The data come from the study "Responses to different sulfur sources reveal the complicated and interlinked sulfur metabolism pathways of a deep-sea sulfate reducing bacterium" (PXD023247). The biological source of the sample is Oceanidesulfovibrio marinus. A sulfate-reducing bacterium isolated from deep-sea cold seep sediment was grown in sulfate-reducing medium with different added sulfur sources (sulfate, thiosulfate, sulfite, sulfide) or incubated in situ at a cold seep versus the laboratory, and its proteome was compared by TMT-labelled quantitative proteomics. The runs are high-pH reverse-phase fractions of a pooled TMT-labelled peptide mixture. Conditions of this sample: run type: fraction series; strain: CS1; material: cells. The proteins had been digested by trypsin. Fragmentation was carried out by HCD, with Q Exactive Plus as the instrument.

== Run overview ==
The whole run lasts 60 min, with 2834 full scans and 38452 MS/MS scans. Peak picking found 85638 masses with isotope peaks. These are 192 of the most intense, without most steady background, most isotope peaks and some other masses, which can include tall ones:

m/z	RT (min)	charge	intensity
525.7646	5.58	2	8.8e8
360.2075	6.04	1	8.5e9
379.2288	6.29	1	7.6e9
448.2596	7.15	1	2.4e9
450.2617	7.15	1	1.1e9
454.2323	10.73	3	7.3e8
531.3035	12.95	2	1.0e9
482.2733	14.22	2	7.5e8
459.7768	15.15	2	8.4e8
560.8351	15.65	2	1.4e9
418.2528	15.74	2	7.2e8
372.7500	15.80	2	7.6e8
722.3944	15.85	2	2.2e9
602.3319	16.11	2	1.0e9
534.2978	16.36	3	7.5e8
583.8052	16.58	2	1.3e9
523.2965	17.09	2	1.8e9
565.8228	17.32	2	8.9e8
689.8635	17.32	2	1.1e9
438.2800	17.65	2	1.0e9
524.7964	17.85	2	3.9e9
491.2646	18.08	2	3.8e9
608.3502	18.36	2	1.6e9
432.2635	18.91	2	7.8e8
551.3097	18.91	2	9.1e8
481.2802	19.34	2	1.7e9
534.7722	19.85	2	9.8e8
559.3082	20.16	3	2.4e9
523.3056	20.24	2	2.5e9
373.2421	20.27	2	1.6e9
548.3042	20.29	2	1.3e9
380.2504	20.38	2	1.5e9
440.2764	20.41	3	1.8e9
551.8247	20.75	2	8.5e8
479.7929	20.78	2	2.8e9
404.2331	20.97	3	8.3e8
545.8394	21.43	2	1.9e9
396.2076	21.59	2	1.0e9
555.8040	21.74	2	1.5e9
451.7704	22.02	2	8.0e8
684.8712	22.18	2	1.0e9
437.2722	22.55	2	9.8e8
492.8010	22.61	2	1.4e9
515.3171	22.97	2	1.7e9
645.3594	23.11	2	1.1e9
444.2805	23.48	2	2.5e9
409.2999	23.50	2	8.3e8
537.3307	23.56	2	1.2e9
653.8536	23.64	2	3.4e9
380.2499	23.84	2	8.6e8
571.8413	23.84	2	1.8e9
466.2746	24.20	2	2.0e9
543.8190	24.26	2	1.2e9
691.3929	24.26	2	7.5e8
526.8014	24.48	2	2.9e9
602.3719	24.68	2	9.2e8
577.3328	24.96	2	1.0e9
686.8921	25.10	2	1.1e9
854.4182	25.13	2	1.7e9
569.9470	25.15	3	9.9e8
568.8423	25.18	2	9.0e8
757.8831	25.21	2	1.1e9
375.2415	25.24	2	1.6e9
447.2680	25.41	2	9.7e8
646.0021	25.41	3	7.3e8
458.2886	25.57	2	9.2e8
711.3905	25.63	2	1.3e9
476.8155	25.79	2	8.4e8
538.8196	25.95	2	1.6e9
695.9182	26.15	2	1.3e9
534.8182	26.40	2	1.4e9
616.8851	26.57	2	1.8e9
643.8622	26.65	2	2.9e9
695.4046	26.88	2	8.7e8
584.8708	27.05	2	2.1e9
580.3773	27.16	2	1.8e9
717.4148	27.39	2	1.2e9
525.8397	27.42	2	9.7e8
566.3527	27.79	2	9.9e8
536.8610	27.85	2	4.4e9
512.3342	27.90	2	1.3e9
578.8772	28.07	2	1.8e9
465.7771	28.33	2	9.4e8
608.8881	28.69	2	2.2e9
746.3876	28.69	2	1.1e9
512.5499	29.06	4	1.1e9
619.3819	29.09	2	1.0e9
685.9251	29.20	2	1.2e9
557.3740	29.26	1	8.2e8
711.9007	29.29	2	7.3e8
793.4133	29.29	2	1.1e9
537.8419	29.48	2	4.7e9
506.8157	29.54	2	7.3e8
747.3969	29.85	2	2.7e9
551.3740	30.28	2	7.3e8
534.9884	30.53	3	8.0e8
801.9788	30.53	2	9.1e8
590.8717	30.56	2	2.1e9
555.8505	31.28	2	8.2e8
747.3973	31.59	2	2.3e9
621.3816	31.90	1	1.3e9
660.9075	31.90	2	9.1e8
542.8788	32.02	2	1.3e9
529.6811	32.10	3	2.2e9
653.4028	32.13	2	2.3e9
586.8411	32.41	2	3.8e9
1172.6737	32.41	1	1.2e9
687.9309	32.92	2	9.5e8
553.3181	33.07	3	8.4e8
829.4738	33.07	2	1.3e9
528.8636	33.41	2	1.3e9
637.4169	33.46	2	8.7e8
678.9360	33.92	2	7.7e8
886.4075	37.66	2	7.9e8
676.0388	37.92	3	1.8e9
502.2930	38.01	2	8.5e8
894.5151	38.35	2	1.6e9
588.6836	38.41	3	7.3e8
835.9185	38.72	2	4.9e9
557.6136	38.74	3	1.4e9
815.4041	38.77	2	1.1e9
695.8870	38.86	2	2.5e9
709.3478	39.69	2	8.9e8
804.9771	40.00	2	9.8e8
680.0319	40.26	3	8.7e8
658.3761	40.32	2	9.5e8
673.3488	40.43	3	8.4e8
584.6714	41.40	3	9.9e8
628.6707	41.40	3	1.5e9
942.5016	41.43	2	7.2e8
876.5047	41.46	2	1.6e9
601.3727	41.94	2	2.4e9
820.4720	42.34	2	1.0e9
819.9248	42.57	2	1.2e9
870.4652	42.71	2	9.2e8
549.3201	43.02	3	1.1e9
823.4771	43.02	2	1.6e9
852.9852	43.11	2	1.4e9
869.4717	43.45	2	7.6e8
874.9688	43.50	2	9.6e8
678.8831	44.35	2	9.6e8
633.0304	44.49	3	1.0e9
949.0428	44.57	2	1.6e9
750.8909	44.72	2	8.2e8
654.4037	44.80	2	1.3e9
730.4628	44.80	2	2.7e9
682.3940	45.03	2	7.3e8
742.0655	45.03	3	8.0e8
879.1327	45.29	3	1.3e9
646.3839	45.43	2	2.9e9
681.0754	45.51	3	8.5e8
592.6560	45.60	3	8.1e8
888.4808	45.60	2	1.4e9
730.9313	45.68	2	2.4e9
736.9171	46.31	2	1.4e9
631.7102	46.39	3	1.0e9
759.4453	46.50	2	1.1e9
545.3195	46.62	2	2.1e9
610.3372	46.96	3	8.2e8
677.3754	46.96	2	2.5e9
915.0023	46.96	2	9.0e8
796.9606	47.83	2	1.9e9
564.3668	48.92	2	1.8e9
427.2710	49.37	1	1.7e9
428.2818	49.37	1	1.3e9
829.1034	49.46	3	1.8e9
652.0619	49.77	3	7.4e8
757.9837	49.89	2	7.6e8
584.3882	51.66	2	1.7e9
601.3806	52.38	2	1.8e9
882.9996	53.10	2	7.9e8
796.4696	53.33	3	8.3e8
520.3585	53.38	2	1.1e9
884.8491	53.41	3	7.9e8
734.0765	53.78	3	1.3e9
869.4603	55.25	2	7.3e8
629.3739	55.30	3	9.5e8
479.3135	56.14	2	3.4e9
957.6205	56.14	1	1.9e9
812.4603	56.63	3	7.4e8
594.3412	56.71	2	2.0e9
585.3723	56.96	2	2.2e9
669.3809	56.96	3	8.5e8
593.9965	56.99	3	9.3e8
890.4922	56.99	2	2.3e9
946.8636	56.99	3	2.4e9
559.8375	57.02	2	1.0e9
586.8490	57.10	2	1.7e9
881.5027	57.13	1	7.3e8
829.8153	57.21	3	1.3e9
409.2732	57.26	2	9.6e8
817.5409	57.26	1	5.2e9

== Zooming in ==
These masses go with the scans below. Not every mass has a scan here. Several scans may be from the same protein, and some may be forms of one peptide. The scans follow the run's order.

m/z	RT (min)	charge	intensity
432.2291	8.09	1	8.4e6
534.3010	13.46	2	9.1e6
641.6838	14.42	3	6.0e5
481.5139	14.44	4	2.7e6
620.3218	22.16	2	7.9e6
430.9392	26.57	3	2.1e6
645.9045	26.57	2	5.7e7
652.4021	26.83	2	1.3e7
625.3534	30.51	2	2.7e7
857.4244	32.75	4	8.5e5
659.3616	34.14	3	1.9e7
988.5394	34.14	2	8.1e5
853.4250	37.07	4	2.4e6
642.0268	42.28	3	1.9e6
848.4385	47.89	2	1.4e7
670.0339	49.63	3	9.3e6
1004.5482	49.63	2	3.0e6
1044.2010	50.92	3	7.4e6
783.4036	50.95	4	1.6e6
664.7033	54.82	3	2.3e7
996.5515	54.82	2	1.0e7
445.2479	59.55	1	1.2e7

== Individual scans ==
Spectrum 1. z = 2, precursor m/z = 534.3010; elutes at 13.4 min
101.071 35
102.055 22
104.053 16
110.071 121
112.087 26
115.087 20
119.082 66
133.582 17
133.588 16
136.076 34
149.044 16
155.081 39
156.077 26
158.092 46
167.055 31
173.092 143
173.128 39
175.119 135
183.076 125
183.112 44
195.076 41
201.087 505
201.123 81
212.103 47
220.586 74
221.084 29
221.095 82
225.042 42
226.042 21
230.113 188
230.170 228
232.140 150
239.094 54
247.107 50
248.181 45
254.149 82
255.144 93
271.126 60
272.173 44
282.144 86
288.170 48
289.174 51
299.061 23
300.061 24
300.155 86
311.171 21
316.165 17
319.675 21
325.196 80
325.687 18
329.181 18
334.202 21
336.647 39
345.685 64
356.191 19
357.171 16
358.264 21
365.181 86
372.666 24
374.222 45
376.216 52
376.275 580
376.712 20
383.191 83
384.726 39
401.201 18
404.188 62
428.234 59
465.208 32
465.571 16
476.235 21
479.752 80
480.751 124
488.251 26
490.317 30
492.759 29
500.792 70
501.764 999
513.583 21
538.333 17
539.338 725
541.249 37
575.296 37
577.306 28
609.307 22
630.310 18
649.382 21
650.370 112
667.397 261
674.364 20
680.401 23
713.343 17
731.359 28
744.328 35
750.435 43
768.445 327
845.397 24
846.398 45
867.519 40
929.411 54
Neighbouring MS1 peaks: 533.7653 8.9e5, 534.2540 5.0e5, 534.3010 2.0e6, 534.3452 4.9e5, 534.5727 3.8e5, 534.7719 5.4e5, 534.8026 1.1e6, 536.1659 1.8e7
Suggested sequence: EAVTQYK[+229.1629] 98%
From: 3-methyl-2-oxobutanoate hydroxymethyltransferase (panB, A0A6P1Z9Z6)
Ion assignments: 101.07 Imm-Q | 102.06 a1 | 136.08 Imm-Y | 173.09 a2 | 173.13 internal VT-CO | 183.08 b2-H2O | 183.11 internal VT-H2O | 201.09 b2 | 201.12 internal VT | 212.10 internal TQ-H2O | 230.11 internal TQ | 230.17 intact tag | 282.14 b3-H2O | 300.16 b3 | 311.17 internal VTQ-H2O | 329.18 internal VTQ | 358.26 y1-H2O | 376.22 y4-NH3²⁺ | 376.28 y1 | 383.19 b4-H2O | 384.73 y4²⁺ | 401.20 b4 | 539.34 y2 | 649.38 y3-H2O | 650.37 y3-NH3 | 667.40 y3 | 750.44 y4-H2O | 768.45 y4 | 867.52 y5

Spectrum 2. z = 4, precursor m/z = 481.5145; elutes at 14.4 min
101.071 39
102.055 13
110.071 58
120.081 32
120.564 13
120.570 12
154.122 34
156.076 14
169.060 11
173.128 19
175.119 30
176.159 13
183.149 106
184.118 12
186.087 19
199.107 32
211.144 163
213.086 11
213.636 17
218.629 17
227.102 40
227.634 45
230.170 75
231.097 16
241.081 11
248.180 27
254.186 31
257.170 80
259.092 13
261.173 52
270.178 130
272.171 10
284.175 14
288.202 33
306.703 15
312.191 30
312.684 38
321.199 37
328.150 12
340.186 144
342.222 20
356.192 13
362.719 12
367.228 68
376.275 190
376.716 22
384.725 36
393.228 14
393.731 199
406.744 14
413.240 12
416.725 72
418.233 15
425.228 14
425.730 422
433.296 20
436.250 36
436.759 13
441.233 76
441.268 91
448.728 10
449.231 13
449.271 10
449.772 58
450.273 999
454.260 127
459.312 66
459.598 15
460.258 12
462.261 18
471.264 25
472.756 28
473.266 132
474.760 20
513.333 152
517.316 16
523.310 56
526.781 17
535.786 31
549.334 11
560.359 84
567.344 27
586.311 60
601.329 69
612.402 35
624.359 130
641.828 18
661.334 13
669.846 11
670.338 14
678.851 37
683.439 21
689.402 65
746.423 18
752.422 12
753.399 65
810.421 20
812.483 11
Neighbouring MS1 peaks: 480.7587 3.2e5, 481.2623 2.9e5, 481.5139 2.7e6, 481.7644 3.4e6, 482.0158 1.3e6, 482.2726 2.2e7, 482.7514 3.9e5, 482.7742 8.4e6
Suggested sequence: [+229.1629]-HSISSAGYLC[+57.0215]ELK[+229.1629] 85%
From: Phage protein D (DQK91_05855, A0A6P1ZI02)
Ion assignments: 102.06 Imm-E | 110.07 Imm-H | 184.12 b1²⁺ | 218.63 b2-H2O²⁺ | 227.63 b2²⁺ | 230.17 intact tag | 284.18 b3²⁺ | 367.23 b1 | 376.28 y1 | 436.25 b2-H2O | 454.26 b2 | 549.33 b3-H2O | 567.34 b3 | 669.85 y10-H2O²⁺ | 670.34 y10-NH3²⁺ | 678.85 y10²⁺

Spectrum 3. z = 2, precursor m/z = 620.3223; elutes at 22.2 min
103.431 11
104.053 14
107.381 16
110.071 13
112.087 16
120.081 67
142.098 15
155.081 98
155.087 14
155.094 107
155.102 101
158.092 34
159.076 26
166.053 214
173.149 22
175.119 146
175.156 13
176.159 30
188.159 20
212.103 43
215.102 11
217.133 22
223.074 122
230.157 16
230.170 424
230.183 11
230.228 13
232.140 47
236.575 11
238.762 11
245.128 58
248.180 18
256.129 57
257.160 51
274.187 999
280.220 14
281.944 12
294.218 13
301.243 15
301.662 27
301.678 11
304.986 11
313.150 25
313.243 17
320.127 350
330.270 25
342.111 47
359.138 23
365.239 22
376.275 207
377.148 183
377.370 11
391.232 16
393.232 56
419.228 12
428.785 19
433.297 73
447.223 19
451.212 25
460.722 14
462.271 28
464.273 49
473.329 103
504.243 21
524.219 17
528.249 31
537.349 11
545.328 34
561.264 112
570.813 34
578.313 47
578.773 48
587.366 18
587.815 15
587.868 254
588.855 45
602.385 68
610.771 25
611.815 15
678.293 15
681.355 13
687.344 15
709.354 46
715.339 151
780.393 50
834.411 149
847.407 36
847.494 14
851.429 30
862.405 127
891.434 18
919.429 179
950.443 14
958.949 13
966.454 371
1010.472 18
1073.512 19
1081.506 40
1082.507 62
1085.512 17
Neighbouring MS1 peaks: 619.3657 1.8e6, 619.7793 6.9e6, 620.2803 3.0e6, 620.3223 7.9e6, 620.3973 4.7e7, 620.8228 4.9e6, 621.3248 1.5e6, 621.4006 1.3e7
Suggested sequence: [+229.1629]-YANMAADVR 99%
From: 3-methyl-2-oxobutanoate hydroxymethyltransferase (panB, A0A6P1Z9Z6)
Ion assignments: 104.05 Imm-M | 112.09 Imm-R-NH3 | 158.09 y1-NH3 | 175.12 y1 | 230.17 intact tag | 257.16 y2-NH3 | 274.19 y2 | 365.24 a1 | 393.23 b1 | 464.27 b2 | 578.31 b3 | 681.36 a4 | 709.35 b4 | 780.39 b5 | 847.41 y8 | 851.43 b6 | 966.45 b7

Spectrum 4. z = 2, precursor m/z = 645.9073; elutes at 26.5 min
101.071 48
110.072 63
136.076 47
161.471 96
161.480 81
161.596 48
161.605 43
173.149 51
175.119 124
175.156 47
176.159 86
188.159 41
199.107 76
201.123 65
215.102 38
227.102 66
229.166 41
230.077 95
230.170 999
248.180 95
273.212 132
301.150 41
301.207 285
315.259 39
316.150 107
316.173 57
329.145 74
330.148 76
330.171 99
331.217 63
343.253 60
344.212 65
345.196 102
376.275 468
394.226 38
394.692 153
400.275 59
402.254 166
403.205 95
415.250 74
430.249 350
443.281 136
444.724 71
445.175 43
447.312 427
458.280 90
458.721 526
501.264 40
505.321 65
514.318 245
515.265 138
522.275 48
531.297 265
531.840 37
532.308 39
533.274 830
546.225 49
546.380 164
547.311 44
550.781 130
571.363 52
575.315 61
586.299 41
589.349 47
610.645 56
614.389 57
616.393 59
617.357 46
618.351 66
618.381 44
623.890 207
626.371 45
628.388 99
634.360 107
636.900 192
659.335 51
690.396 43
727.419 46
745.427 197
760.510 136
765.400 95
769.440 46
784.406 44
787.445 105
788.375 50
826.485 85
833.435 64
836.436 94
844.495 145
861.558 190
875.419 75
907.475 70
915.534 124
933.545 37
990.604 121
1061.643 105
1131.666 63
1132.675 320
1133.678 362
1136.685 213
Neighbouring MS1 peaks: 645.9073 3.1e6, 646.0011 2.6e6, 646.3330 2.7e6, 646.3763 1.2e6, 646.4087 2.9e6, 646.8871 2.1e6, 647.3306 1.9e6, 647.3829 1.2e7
Suggested sequence: [+229.1629]-AETITVAK[+229.1629] 99%
From: SAM-dependent methyltransferase (DQK91_07725, A0A6P1ZKL2)
Ion assignments: 230.17 intact tag | 273.21 a1 | 301.21 b1 | 376.28 y1 | 402.25 a2 | 430.25 b2 | 447.31 y2 | 531.30 b3 | 546.38 y3 | 626.37 b4-H2O | 636.90 precursor-H2O²⁺ | 727.42 b5-H2O | 745.43 b5 | 760.51 y5 | 826.49 b6-H2O | 844.50 b6 | 861.56 y6 | 915.53 b7 | 990.60 y7
Another precursor seems to contribute: [+229.1629]-EYHEQLAAMEEK[+229.1629], 3+, precursor 646.00. Ions: 505.32 y2 | 522.28 b2 | 634.36 y3 | 659.34 b3 | 765.40 y4 | 788.38 b4 | 836.44 y5 | 907.48 y6

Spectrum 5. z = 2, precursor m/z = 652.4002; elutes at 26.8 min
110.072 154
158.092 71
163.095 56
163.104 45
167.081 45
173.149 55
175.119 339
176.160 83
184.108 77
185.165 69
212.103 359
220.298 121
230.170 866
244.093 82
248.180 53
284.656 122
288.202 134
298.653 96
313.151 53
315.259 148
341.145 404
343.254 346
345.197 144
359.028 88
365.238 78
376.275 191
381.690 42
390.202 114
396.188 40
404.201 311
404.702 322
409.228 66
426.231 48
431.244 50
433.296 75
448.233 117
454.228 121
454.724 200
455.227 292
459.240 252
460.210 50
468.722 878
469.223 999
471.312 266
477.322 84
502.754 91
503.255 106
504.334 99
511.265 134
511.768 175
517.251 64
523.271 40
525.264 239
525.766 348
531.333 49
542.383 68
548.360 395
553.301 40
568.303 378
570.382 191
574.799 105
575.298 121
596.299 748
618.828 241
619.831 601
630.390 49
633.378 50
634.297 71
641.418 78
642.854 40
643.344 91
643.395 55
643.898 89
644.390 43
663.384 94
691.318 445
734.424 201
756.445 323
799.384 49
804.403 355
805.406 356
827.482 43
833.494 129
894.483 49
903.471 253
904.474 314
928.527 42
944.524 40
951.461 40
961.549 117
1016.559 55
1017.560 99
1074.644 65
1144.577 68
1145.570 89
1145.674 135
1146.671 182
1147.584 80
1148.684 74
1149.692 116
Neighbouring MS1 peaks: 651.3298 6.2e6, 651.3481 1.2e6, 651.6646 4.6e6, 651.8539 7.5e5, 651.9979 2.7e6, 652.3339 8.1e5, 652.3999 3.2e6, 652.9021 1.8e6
Suggested sequence: [+229.1629]-LQVADATK[+229.1629] 90%
From: SAM-dependent methyltransferase (DQK91_07725, A0A6P1ZKL2)
Ion assignments: 230.17 intact tag | 315.26 a1 | 343.25 b1 | 376.28 y1 | 471.31 b2 | 477.32 y2 | 531.33 y3-NH3 | 542.38 a3 | 548.36 y3 | 570.38 b3 | 641.42 b4 | 643.40 precursor-H2O²⁺ | 663.38 y4 | 734.42 y5 | 756.45 b5 | 827.48 b6 | 833.49 y6 | 928.53 b7 | 944.52 y7-NH3 | 961.55 y7

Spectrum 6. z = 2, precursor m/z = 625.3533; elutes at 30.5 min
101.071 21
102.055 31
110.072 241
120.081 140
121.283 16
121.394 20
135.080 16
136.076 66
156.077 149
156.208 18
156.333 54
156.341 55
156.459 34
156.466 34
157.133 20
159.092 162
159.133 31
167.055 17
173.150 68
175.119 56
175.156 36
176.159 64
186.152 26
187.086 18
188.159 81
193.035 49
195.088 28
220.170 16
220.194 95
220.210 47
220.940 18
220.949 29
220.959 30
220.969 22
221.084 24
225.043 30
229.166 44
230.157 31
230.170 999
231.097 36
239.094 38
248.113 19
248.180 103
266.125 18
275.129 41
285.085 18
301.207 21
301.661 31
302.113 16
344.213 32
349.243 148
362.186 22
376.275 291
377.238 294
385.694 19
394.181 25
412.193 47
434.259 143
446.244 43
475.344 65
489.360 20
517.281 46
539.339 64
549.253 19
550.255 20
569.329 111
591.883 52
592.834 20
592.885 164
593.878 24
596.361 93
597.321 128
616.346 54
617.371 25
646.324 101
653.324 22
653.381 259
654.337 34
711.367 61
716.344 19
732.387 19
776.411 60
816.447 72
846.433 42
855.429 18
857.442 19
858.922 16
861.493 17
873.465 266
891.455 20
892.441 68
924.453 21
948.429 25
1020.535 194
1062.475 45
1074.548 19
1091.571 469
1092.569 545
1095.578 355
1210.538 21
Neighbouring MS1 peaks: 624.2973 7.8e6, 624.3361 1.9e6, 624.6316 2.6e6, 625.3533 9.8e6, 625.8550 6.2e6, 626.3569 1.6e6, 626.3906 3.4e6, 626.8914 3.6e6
Suggested sequence: [+229.1629]-FGYGGYK[+229.1629] 99%
From: SAM-dependent methyltransferase (DQK91_07725, A0A6P1ZKL2)
Ion assignments: 120.08 Imm-F | 136.08 Imm-Y | 230.17 intact tag | 349.24 a1 | 376.28 y1 | 377.24 b1 | 434.26 b2 | 539.34 y2 | 569.33 a3 | 596.36 y3 | 597.32 b3 | 616.35 precursor-H2O²⁺ | 653.38 y4 | 711.37 b5 | 816.45 y5 | 873.47 y6

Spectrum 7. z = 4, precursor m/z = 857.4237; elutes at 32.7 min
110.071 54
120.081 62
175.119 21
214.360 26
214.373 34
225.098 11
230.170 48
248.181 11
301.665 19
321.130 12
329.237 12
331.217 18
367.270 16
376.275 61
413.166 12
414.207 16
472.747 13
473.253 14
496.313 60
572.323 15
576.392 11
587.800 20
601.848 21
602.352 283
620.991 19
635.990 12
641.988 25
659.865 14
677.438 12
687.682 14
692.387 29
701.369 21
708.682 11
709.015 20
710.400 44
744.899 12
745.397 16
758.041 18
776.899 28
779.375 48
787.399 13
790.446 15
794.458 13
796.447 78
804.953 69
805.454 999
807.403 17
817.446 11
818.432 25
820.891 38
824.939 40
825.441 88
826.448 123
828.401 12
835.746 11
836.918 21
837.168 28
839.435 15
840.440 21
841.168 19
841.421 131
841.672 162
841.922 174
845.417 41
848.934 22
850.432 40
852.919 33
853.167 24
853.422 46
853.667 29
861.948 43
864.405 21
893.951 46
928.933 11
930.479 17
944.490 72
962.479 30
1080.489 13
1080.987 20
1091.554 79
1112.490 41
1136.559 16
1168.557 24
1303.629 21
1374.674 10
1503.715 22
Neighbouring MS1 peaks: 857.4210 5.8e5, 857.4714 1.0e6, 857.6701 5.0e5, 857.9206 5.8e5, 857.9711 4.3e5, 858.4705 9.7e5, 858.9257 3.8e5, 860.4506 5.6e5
Suggested sequence: [+229.1629]-NEVESGVFPDAEHSFSM[+15.9949]DPDEEK[+229.1629]K[+229.1629] 99%
From: 3-methyl-2-oxobutanoate hydroxymethyltransferase (panB, A0A6P1Z9Z6)
Ion assignments: 110.07 Imm-H | 120.08 Imm-F | 230.17 intact tag | 367.27 y2²⁺ | 376.28 y1 | 413.17 internal PDAE | 473.25 b2 | 496.31 y4²⁺ | 572.32 b3 | 602.35 y6²⁺ | 641.99 y12³⁺ | 659.87 y7²⁺ | 701.37 b4 | 708.68 y14³⁺ | 709.02 y14³⁺ isotope | 744.90 y9-CH4SO²⁺ | 745.40 y9-CH4SO²⁺ isotope | 776.90 y9²⁺ | 779.38 y16³⁺ | 818.43 y10-CH4SO²⁺ | 820.89 b13²⁺ | 828.40 y17³⁺ | 841.42 y10-H2O²⁺ | 841.92 y10-NH3²⁺ | 845.42 b6 | 850.43 y10²⁺ | 852.92 precursor-H2O⁴⁺ | 853.17 precursor-NH3⁴⁺ | 853.42 precursor-NH3⁴⁺ isotope | 853.67 precursor-NH3⁴⁺ 2nd isotope | 861.95 y11-CH4SO²⁺ | 864.41 b14²⁺ | 893.95 y11²⁺ | 928.93 b15-H2O²⁺ | 930.48 y12-CH4SO²⁺ | 944.49 b7 | 962.48 y12²⁺ | 1091.55 b8 | 1112.49 b18²⁺ | 1136.56 y16-CH4SO²⁺ | 1168.56 y16²⁺ | 1303.63 b10 | 1374.67 b11 | 1503.72 b12

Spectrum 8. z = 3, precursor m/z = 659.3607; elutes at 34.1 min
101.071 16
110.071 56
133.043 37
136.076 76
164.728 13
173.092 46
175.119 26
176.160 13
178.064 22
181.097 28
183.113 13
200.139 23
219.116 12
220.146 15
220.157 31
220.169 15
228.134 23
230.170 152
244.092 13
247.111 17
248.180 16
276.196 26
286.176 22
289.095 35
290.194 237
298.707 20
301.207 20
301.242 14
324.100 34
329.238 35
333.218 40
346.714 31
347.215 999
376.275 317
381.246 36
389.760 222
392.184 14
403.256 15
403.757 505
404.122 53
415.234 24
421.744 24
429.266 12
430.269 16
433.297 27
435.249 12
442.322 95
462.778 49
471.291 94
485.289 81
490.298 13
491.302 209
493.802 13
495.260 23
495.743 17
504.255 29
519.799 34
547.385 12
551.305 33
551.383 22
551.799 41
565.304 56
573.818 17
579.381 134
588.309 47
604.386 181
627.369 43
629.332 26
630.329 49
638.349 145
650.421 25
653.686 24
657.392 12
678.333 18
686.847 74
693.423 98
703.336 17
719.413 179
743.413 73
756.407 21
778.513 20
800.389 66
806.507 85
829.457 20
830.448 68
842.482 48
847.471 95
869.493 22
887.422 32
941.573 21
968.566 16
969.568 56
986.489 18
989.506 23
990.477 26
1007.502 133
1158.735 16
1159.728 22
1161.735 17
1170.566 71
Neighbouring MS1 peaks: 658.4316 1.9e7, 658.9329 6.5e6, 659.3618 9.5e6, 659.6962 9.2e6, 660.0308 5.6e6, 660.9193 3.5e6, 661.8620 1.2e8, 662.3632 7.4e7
Suggested sequence: [+229.1629]-VLHNLYC[+57.0215]QDLDK[+229.1629] 99%
From: SAM-dependent methyltransferase (DQK91_07725, A0A6P1ZKL2)
Ion assignments: 101.07 Imm-Q | 110.07 Imm-H | 133.04 Imm-C(cam) | 136.08 Imm-Y | 200.14 internal NL-CO | 228.13 internal NL | 230.17 intact tag | 244.09 internal QD | 289.10 internal C[+57.0215]Q | 290.19 b3²⁺ | 301.24 a1 | 324.10 internal YC[+57.0215] | 329.24 b1 | 347.22 b4²⁺ | 376.28 y1 | 403.76 b5²⁺ | 404.12 internal C[+57.0215]QD | 415.23 y5-H2O²⁺ | 442.32 b2 | 485.29 b6²⁺ | 491.30 y2 | 495.74 y6-NH3²⁺ | 504.26 y6²⁺ | 551.38 a3 | 565.30 b7²⁺ | 579.38 b3 | 604.39 y3 | 629.33 b8²⁺ | 653.69 precursor-NH3³⁺ | 678.33 b9-NH3²⁺ | 686.85 b9²⁺ | 693.42 b4 | 719.41 y4 | 778.51 a5 | 806.51 b5 | 829.46 y5-H2O | 830.45 y5-NH3 | 847.47 y5 | 941.57 a6 | 969.57 b6 | 990.48 y6-NH3 | 1007.50 y6 | 1170.57 y7

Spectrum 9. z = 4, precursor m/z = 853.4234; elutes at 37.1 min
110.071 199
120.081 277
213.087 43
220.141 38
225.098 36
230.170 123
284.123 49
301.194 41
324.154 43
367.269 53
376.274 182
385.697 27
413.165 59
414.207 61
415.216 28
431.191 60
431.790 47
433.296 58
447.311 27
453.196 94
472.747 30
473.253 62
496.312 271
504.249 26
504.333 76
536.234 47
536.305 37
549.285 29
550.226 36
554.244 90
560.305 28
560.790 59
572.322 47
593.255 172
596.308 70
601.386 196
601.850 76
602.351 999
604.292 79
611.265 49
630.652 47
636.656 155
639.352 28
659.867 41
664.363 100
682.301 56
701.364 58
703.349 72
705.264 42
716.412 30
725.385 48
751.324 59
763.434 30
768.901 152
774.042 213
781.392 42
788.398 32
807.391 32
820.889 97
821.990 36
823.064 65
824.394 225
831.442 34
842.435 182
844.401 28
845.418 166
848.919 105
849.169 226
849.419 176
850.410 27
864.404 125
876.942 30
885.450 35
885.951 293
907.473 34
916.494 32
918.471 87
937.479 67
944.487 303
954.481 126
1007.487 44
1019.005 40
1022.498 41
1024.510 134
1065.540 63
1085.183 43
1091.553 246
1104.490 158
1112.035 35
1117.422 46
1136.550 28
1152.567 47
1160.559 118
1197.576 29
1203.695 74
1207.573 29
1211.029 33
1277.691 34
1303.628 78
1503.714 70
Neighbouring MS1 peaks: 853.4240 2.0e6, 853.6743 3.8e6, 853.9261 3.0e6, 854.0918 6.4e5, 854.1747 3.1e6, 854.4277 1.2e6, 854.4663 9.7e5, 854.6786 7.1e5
Compared with scan 7, the neutral mass is about 16.00 Da lighter. Recurring here: that scan's b12, b13²⁺, b14²⁺, y1, y2²⁺, y4²⁺, y6²⁺ and y7²⁺. Moved by the same mass, divided by the ion's charge: that scan's b18²⁺ to 1104.49, y9²⁺ to 768.90, y10²⁺ to 842.44, y11²⁺ to 885.95, y12²⁺ to 954.48.
Suggested sequence: [+229.1629]-NEVESGVFPDAEHSFSMDPDEEK[+229.1629]K[+229.1629] 99%
From: 3-methyl-2-oxobutanoate hydroxymethyltransferase (panB, A0A6P1Z9Z6)
Ion assignments: 110.07 Imm-H | 120.08 Imm-F | 213.09 internal PD | 225.10 internal HS | 230.17 intact tag | 284.12 internal PDA | 367.27 y2²⁺ | 376.27 y1 | 413.17 internal PDAE | 431.19 internal FPDA | 431.79 y3²⁺ | 473.25 b2 | 496.31 y4²⁺ | 550.23 internal PDAEH | 572.32 b3 | 602.35 y6²⁺ | 636.66 y12³⁺ | 659.87 y7²⁺ | 701.36 b4 | 703.35 y14³⁺ | 725.39 y8²⁺ | 768.90 y9²⁺ | 774.04 y16³⁺ | 788.40 b5 | 820.89 b13²⁺ | 823.06 y17³⁺ | 842.44 y10²⁺ | 845.42 b6 | 848.92 precursor-H2O⁴⁺ | 849.17 precursor-NH3⁴⁺ | 849.42 precursor-NH3⁴⁺ isotope | 864.40 b14²⁺ | 876.94 y11-H2O²⁺ | 885.95 y11²⁺ | 916.49 a7 | 944.49 b7 | 954.48 y12²⁺ | 1019.01 y13²⁺ | 1091.55 b8 | 1104.49 b18²⁺ | 1112.04 y15²⁺ | 1160.56 y16²⁺ | 1203.70 y6 | 1303.63 b10 | 1503.71 b12

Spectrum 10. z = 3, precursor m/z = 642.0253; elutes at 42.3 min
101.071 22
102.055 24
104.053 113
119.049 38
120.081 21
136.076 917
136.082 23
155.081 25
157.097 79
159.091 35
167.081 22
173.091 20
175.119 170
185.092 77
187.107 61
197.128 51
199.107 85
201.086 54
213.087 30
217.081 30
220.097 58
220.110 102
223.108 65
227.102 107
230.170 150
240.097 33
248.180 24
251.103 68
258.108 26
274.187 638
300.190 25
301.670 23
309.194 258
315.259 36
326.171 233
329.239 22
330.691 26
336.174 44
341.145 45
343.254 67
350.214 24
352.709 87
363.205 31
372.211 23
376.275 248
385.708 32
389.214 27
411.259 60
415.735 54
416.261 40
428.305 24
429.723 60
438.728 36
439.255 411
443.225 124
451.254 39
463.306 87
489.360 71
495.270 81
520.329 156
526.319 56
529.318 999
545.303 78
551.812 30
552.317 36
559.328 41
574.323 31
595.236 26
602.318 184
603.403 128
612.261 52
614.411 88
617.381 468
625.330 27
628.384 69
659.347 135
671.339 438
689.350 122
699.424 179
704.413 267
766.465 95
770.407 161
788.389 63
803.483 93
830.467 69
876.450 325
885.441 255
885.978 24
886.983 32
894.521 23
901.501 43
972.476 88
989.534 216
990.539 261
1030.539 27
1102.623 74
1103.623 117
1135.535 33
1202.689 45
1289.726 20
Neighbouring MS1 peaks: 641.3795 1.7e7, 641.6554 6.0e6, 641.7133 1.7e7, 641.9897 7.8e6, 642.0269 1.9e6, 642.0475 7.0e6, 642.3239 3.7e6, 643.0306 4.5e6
Suggested sequence: [+229.1629]-VVAEAMAEQYNLK[+229.1629] 99%
From: SAM-dependent methyltransferase (DQK91_07725, A0A6P1ZKL2)
Ion assignments: 101.07 Imm-Q | 102.06 Imm-E | 104.05 Imm-M | 136.08 Imm-Y | 230.17 intact tag | 329.24 b1 | 376.28 y1 | 428.31 b2 | 439.26 y5-NH3²⁺ | 489.36 y2 | 603.40 y3 | 628.38 b4 | 699.42 b5 | 766.47 y4 | 830.47 b6 | 894.52 y5 | 901.50 b7 | 1030.54 b8

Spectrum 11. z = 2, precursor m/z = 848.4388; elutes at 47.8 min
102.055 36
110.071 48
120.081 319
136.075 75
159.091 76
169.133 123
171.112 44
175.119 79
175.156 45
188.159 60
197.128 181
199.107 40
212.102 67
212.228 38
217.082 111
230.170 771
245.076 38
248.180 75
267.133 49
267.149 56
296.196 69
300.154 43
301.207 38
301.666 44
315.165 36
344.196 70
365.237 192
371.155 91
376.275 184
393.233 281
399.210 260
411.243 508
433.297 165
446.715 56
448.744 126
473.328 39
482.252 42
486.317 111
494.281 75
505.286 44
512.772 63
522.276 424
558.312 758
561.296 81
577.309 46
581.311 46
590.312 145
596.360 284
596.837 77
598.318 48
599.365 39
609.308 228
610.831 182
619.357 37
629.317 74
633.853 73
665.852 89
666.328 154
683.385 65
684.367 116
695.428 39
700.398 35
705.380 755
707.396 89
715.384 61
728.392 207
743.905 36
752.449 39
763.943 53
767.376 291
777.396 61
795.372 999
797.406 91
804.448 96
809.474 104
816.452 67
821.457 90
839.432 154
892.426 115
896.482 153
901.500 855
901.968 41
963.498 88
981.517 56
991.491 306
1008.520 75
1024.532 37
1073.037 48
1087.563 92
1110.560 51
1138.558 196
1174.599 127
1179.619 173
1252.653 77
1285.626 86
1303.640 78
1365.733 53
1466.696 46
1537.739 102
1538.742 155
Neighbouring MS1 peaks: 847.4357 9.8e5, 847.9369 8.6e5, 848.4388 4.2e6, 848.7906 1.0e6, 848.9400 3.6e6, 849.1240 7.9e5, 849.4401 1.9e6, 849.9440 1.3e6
Suggested sequence: unidentified

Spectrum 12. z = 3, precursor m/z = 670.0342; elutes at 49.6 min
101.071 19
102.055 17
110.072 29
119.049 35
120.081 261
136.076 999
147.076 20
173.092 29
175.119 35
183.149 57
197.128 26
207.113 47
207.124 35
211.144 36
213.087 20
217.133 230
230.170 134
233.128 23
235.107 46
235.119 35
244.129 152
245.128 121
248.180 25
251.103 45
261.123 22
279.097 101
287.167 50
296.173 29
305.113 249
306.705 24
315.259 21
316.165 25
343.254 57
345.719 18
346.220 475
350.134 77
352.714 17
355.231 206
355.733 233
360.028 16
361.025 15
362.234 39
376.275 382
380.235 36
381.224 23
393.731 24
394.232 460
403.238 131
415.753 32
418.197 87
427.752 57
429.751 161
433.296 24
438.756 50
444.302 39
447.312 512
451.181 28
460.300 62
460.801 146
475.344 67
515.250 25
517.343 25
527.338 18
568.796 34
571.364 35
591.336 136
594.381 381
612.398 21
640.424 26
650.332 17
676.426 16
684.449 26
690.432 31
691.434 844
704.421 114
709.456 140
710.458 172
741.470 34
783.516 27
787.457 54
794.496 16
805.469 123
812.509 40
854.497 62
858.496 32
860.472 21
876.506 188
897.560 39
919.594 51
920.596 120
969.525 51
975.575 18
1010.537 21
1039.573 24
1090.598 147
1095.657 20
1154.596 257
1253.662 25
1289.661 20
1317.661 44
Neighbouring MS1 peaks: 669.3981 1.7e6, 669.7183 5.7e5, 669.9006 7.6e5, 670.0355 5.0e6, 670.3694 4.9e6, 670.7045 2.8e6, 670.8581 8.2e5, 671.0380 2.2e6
Suggested sequence: [+229.1629]-ITM[+15.9949]LTAYDYPFAK[+229.1629] 99%
From: 3-methyl-2-oxobutanoate hydroxymethyltransferase (panB, A0A6P1Z9Z6)
Ion assignments: 120.08 Imm-F | 136.08 Imm-Y | 173.09 internal TA | 207.11 internal AY-CO | 217.13 internal PF-CO | 230.17 intact tag | 233.13 internal YP-CO | 235.11 internal AY | 245.13 internal PF | 251.10 internal YD-CO | 261.12 internal YP | 279.10 internal YD | 315.26 a1 | 316.17 internal PFA | 343.25 b1 | 346.22 y4²⁺ | 350.13 internal AYD | 376.28 y1 | 427.75 y5²⁺ | 444.30 b2 | 447.31 y2 | 451.18 internal TAYD | 527.34 b3-CH4SO | 591.34 b3 | 594.38 y3 | 640.42 b4-CH4SO | 676.43 a4 | 691.43 y4 | 704.42 b4 | 741.47 b5-CH4SO | 787.46 b5-H2O | 805.47 b5 | 812.51 b6-CH4SO | 854.50 y5 | 858.50 b6-H2O | 876.51 b6 | 969.53 y6 | 975.58 b7-CH4SO | 1039.57 b7 | 1090.60 b8-CH4SO | 1154.60 b8 | 1253.66 b9-CH4SO | 1289.66 a9 | 1317.66 b9

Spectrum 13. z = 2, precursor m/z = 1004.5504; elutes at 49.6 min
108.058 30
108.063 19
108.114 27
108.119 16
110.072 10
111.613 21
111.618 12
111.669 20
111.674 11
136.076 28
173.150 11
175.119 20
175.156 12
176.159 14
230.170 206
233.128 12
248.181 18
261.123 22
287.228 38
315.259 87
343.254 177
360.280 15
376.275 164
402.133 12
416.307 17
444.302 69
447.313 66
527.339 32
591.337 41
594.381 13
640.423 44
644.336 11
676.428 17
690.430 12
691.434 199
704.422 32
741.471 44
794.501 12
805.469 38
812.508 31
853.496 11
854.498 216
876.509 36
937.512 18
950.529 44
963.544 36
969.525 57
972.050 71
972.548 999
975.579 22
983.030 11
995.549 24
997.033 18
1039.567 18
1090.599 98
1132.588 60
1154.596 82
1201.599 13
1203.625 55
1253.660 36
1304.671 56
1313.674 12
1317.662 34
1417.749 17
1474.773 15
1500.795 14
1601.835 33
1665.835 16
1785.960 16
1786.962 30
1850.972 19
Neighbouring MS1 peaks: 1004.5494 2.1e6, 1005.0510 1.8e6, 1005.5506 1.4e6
Same neutral mass as scan 12, in a different charge state and at about the same time. Shared peaks include that scan's b8, b9, y1, y2, y3, y4, y5 and y6.
Suggested sequence: [+229.1629]-ITM[+15.9949]LTAYDYPFAK[+229.1629] 99%
From: 3-methyl-2-oxobutanoate hydroxymethyltransferase (panB, A0A6P1Z9Z6)
Ion assignments: 136.08 Imm-Y | 230.17 intact tag | 233.13 internal YP-CO | 261.12 internal YP | 315.26 a1 | 343.25 b1 | 376.28 y1 | 416.31 a2 | 444.30 b2 | 447.31 y2 | 527.34 b3-CH4SO | 591.34 b3 | 594.38 y3 | 640.42 b4-CH4SO | 676.43 a4 | 691.43 y4 | 704.42 b4 | 741.47 b5-CH4SO | 805.47 b5 | 812.51 b6-CH4SO | 854.50 y5 | 876.51 b6 | 969.53 y6 | 972.55 precursor-CH4SO²⁺ | 995.55 precursor-H2O²⁺ | 1039.57 b7 | 1090.60 b8-CH4SO | 1132.59 y7 | 1154.60 b8 | 1203.63 y8 | 1253.66 b9-CH4SO | 1304.67 y9 | 1317.66 b9 | 1417.75 y10 | 1500.80 y11-CH4SO | 1601.84 y12-CH4SO | 1665.84 y12

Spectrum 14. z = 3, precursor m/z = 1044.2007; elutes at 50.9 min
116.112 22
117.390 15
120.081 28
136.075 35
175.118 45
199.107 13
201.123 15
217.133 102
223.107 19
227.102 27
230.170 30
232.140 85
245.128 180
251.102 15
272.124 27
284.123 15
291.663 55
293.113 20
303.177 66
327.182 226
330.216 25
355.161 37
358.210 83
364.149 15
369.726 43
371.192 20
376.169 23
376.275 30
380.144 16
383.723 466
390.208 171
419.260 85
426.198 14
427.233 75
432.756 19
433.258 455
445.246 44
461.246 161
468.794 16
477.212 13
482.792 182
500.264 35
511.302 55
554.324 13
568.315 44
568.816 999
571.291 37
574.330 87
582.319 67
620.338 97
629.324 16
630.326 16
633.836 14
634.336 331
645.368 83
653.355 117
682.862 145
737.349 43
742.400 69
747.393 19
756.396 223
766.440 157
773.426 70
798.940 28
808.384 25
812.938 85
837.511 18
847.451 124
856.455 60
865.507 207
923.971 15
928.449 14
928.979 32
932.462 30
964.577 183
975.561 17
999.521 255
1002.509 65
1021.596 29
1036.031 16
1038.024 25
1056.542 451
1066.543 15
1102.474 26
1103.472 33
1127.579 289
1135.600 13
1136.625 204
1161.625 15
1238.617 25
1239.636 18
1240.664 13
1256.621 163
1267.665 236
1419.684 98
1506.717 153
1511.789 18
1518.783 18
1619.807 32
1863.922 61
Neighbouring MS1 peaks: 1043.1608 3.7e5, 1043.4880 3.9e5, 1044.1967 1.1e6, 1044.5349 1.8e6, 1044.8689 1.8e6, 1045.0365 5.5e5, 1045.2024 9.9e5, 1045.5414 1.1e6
Suggested sequence: [+229.1629]-GASHALVVGDMPFLSYEAGPEQALASAGR 99%
From: 3-methyl-2-oxobutanoate hydroxymethyltransferase (panB, A0A6P1Z9Z6)
Ion assignments: 120.08 Imm-F | 136.08 Imm-Y | 175.12 y1 | 199.11 internal PE-CO | 201.12 internal LS | 217.13 internal PF-CO | 223.11 internal SY-CO | 227.10 internal PE | 230.17 intact tag | 232.14 y2 | 245.13 internal PF | 251.10 internal SY | 272.12 internal VGD | 284.12 internal GPE | 291.66 b4²⁺ | 293.11 internal YE | 303.18 y3 | 327.18 b5²⁺ | 355.16 internal PEQ | 358.21 internal PFL | 364.15 internal YEA | 371.19 internal VVGD | 376.17 internal MPF | 380.14 internal SYE | 383.72 b6²⁺ | 390.21 y4 | 426.20 internal PEQA | 433.26 b7²⁺ | 445.25 internal PFLS | 461.25 y5 | 482.79 b8²⁺ | 500.26 y10²⁺ | 511.30 b9²⁺ | 554.32 a4 | 568.82 b10²⁺ | 574.33 y6 | 582.32 b4 | 634.34 b11²⁺ | 645.37 y7 | 653.36 b5 | 682.86 b12²⁺ | 737.35 internal PFLSYE | 747.39 b13-H2O²⁺ | 756.40 b13²⁺ | 766.44 b6 | 773.43 y8 | 812.94 b14²⁺ | 837.51 a7 | 847.45 b15-H2O²⁺ | 856.46 b15²⁺ | 865.51 b7 | 928.98 b16-H2O²⁺ | 932.46 y18²⁺ | 964.58 b8 | 999.52 y10 | 1002.51 b17²⁺ | 1021.60 b9 | 1038.02 b18²⁺ | 1056.54 y11 | 1066.54 b19²⁺ | 1127.58 y12 | 1136.63 b10 | 1238.62 y13-H2O | 1256.62 y13 | 1267.67 b11 | 1419.68 y14 | 1506.72 y15 | 1511.79 b13 | 1619.81 y16 | 1863.92 y18

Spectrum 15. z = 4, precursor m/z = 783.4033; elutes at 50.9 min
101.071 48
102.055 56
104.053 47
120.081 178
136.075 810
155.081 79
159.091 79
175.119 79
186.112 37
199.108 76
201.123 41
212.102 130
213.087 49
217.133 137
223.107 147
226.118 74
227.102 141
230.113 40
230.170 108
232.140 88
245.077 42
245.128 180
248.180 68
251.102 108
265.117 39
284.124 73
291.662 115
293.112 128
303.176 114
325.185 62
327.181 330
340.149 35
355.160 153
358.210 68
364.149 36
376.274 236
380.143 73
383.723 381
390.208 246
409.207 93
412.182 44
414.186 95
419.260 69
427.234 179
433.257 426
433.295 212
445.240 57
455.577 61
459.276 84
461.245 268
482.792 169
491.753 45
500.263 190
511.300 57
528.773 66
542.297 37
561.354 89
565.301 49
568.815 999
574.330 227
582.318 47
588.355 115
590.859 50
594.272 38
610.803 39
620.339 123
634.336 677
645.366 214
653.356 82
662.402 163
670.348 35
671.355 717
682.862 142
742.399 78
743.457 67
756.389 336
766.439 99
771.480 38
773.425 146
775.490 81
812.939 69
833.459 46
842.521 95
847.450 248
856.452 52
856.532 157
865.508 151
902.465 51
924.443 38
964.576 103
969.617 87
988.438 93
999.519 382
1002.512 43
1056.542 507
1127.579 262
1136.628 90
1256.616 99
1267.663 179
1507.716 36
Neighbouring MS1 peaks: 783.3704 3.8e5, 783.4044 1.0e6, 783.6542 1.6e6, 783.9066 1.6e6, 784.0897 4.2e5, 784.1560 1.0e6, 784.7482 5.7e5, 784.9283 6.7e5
Same neutral mass as scan 14, at another charge and at about the same time. Shared peaks include scan 14's y6, y7, y8, y10, y10²⁺, y11, y12 and y13.
Suggested sequence: [+229.1629]-GASHALVVGDMPFLSYEAGPEQALASAGR 99%
From: 3-methyl-2-oxobutanoate hydroxymethyltransferase (panB, A0A6P1Z9Z6)
Ion assignments: 101.07 Imm-Q | 102.06 Imm-E | 104.05 Imm-M | 120.08 Imm-F | 136.08 Imm-Y | 155.08 internal GP | 175.12 y1 | 199.11 internal PE-CO | 201.12 internal LS | 212.10 internal ASA-H2O | 217.13 internal PF-CO | 223.11 internal SY-CO | 226.12 internal AGP | 227.10 internal PE | 230.11 internal ASA | 230.17 intact tag | 232.14 y2 | 245.13 internal PF | 251.10 internal SY | 265.12 internal YE-CO | 284.12 internal GPE | 291.66 b4²⁺ | 293.11 internal YE | 303.18 y3 | 327.18 b5²⁺ | 355.16 internal PEQ | 358.21 internal PFL | 364.15 internal YEA | 380.14 internal SYE | 383.72 b6²⁺ | 390.21 y4 | 412.18 internal GPEQ | 433.26 b7²⁺ | 445.24 internal PFLS | 461.25 y5 | 482.79 b8²⁺ | 491.75 y10-NH3²⁺ | 500.26 y10²⁺ | 511.30 b9²⁺ | 528.77 y11²⁺ | 568.82 b10²⁺ | 574.33 y6 | 582.32 b4 | 634.34 b11²⁺ | 645.37 y7 | 653.36 b5 | 682.86 b12²⁺ | 756.39 b13²⁺ | 766.44 b6 | 773.43 y8 | 812.94 b14²⁺ | 847.45 b15-H2O²⁺ | 856.45 b15²⁺ | 865.51 b7 | 902.47 y9 | 964.58 b8 | 999.52 y10 | 1002.51 b17²⁺ | 1056.54 y11 | 1127.58 y12 | 1136.63 b10 | 1256.62 y13 | 1267.66 b11

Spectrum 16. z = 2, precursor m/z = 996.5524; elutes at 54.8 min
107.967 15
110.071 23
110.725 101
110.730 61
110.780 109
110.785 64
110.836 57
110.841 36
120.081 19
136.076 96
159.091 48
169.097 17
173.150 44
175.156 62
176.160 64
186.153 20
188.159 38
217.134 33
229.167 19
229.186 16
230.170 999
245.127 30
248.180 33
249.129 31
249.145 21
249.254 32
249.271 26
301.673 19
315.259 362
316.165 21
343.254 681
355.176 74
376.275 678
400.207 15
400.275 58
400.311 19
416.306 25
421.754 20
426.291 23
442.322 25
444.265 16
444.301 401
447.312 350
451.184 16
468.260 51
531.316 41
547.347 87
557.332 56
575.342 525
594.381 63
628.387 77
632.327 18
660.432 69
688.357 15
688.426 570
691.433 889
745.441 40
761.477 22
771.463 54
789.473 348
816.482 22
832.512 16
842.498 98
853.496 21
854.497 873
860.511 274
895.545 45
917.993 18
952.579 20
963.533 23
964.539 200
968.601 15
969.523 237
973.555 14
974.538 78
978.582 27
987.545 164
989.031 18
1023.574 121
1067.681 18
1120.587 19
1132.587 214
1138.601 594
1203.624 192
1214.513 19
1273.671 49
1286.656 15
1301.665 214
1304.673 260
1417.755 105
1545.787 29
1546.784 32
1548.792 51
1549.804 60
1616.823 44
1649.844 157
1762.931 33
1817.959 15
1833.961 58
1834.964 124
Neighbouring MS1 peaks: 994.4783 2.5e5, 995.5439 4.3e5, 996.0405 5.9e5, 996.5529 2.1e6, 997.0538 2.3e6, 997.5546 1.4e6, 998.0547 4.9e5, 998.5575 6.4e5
Relative to scan 12, this peptide measures about 15.99 Da lighter. Shared peaks include scan 12's b1, b2, y1, y2, y3, y4, y5 and y6. Shifted by that mass: scan 12's b3 to 575.34, b4 to 688.43, b5 to 789.47, b6 to 860.51, b7 to 1023.57.
Suggested sequence: [+229.1629]-ITMLTAYDYPFAK[+229.1629] 99%
From: 3-methyl-2-oxobutanoate hydroxymethyltransferase (panB, A0A6P1Z9Z6)
Ion assignments: 120.08 Imm-F | 136.08 Imm-Y | 217.13 internal PF-CO | 230.17 intact tag | 245.13 internal PF | 315.26 a1 | 316.17 internal PFA | 343.25 b1 | 376.28 y1 | 416.31 a2 | 426.29 b2-H2O | 444.30 b2 | 447.31 y2 | 451.18 internal TAYD | 547.35 a3 | 557.33 b3-H2O | 575.34 b3 | 594.38 y3 | 660.43 a4 | 688.43 b4 | 691.43 y4 | 761.48 a5 | 771.46 b5-H2O | 789.47 b5 | 832.51 a6 | 842.50 b6-H2O | 854.50 y5 | 860.51 b6 | 969.52 y6 | 987.55 precursor-H2O²⁺ | 1023.57 b7 | 1120.59 b8-H2O | 1132.59 y7 | 1138.60 b8 | 1203.62 y8 | 1273.67 a9 | 1286.66 y9-H2O | 1301.67 b9 | 1304.67 y9 | 1417.76 y10 | 1545.79 b11 | 1546.78 b11 isotope | 1548.79 y11 | 1549.80 y11 isotope | 1616.82 b12 | 1649.84 y12

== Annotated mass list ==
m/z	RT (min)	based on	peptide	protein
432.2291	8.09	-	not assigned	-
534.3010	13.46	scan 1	EAVTQYK[+229.1629]	panB
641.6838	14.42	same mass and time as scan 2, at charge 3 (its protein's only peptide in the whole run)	[+229.1629]-HSISSAGYLC[+57.0215]ELK[+229.1629]	Phage protein D (A0A6P1ZI02) (rests on one peptide)
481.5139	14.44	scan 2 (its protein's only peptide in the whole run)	[+229.1629]-HSISSAGYLC[+57.0215]ELK[+229.1629]	Phage protein D (A0A6P1ZI02) (rests on one peptide)
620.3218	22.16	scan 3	[+229.1629]-YANMAADVR	panB
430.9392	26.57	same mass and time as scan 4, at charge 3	[+229.1629]-AETITVAK[+229.1629]	SAM-dependent methyltransferase (A0A6P1ZKL2)
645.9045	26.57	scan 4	[+229.1629]-AETITVAK[+229.1629]	SAM-dependent methyltransferase (A0A6P1ZKL2)
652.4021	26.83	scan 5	[+229.1629]-LQVADATK[+229.1629]	SAM-dependent methyltransferase (A0A6P1ZKL2)
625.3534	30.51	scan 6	[+229.1629]-FGYGGYK[+229.1629]	SAM-dependent methyltransferase (A0A6P1ZKL2)
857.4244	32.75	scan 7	[+229.1629]-NEVESGVFPDAEHSFSM[+15.9949]DPDEEK[+229.1629]K[+229.1629]	panB
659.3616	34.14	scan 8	[+229.1629]-VLHNLYC[+57.0215]QDLDK[+229.1629]	SAM-dependent methyltransferase (A0A6P1ZKL2)
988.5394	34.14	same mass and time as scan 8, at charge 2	[+229.1629]-VLHNLYC[+57.0215]QDLDK[+229.1629]	SAM-dependent methyltransferase (A0A6P1ZKL2)
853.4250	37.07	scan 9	[+229.1629]-NEVESGVFPDAEHSFSMDPDEEK[+229.1629]K[+229.1629]	panB
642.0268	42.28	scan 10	[+229.1629]-VVAEAMAEQYNLK[+229.1629]	SAM-dependent methyltransferase (A0A6P1ZKL2)
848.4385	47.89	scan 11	not assigned	-
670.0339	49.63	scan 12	[+229.1629]-ITM[+15.9949]LTAYDYPFAK[+229.1629]	panB
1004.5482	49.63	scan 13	[+229.1629]-ITM[+15.9949]LTAYDYPFAK[+229.1629]	panB
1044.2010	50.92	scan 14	[+229.1629]-GASHALVVGDMPFLSYEAGPEQALASAGR	panB
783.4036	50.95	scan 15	[+229.1629]-GASHALVVGDMPFLSYEAGPEQALASAGR	panB
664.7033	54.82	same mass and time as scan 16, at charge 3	[+229.1629]-ITMLTAYDYPFAK[+229.1629]	panB
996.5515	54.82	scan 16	[+229.1629]-ITMLTAYDYPFAK[+229.1629]	panB
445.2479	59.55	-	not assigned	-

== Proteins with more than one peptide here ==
- Scans 1, 3, 7, 9, 12, 13, 14, 15 and 16: 5 peptides of 3-methyl-2-oxobutanoate hydroxymethyltransferase (panB, A0A6P1Z9Z6). These scans cover residues 19-31, 75-103 and 235-274 of its 276 residues.
- Scans 4, 5, 6, 8 and 10: 5 peptides of SAM-dependent methyltransferase (DQK91_07725, A0A6P1ZKL2). These scans cover residues 28-35, 48-54, 61-73, 122-129 and 145-156 of its 220 residues.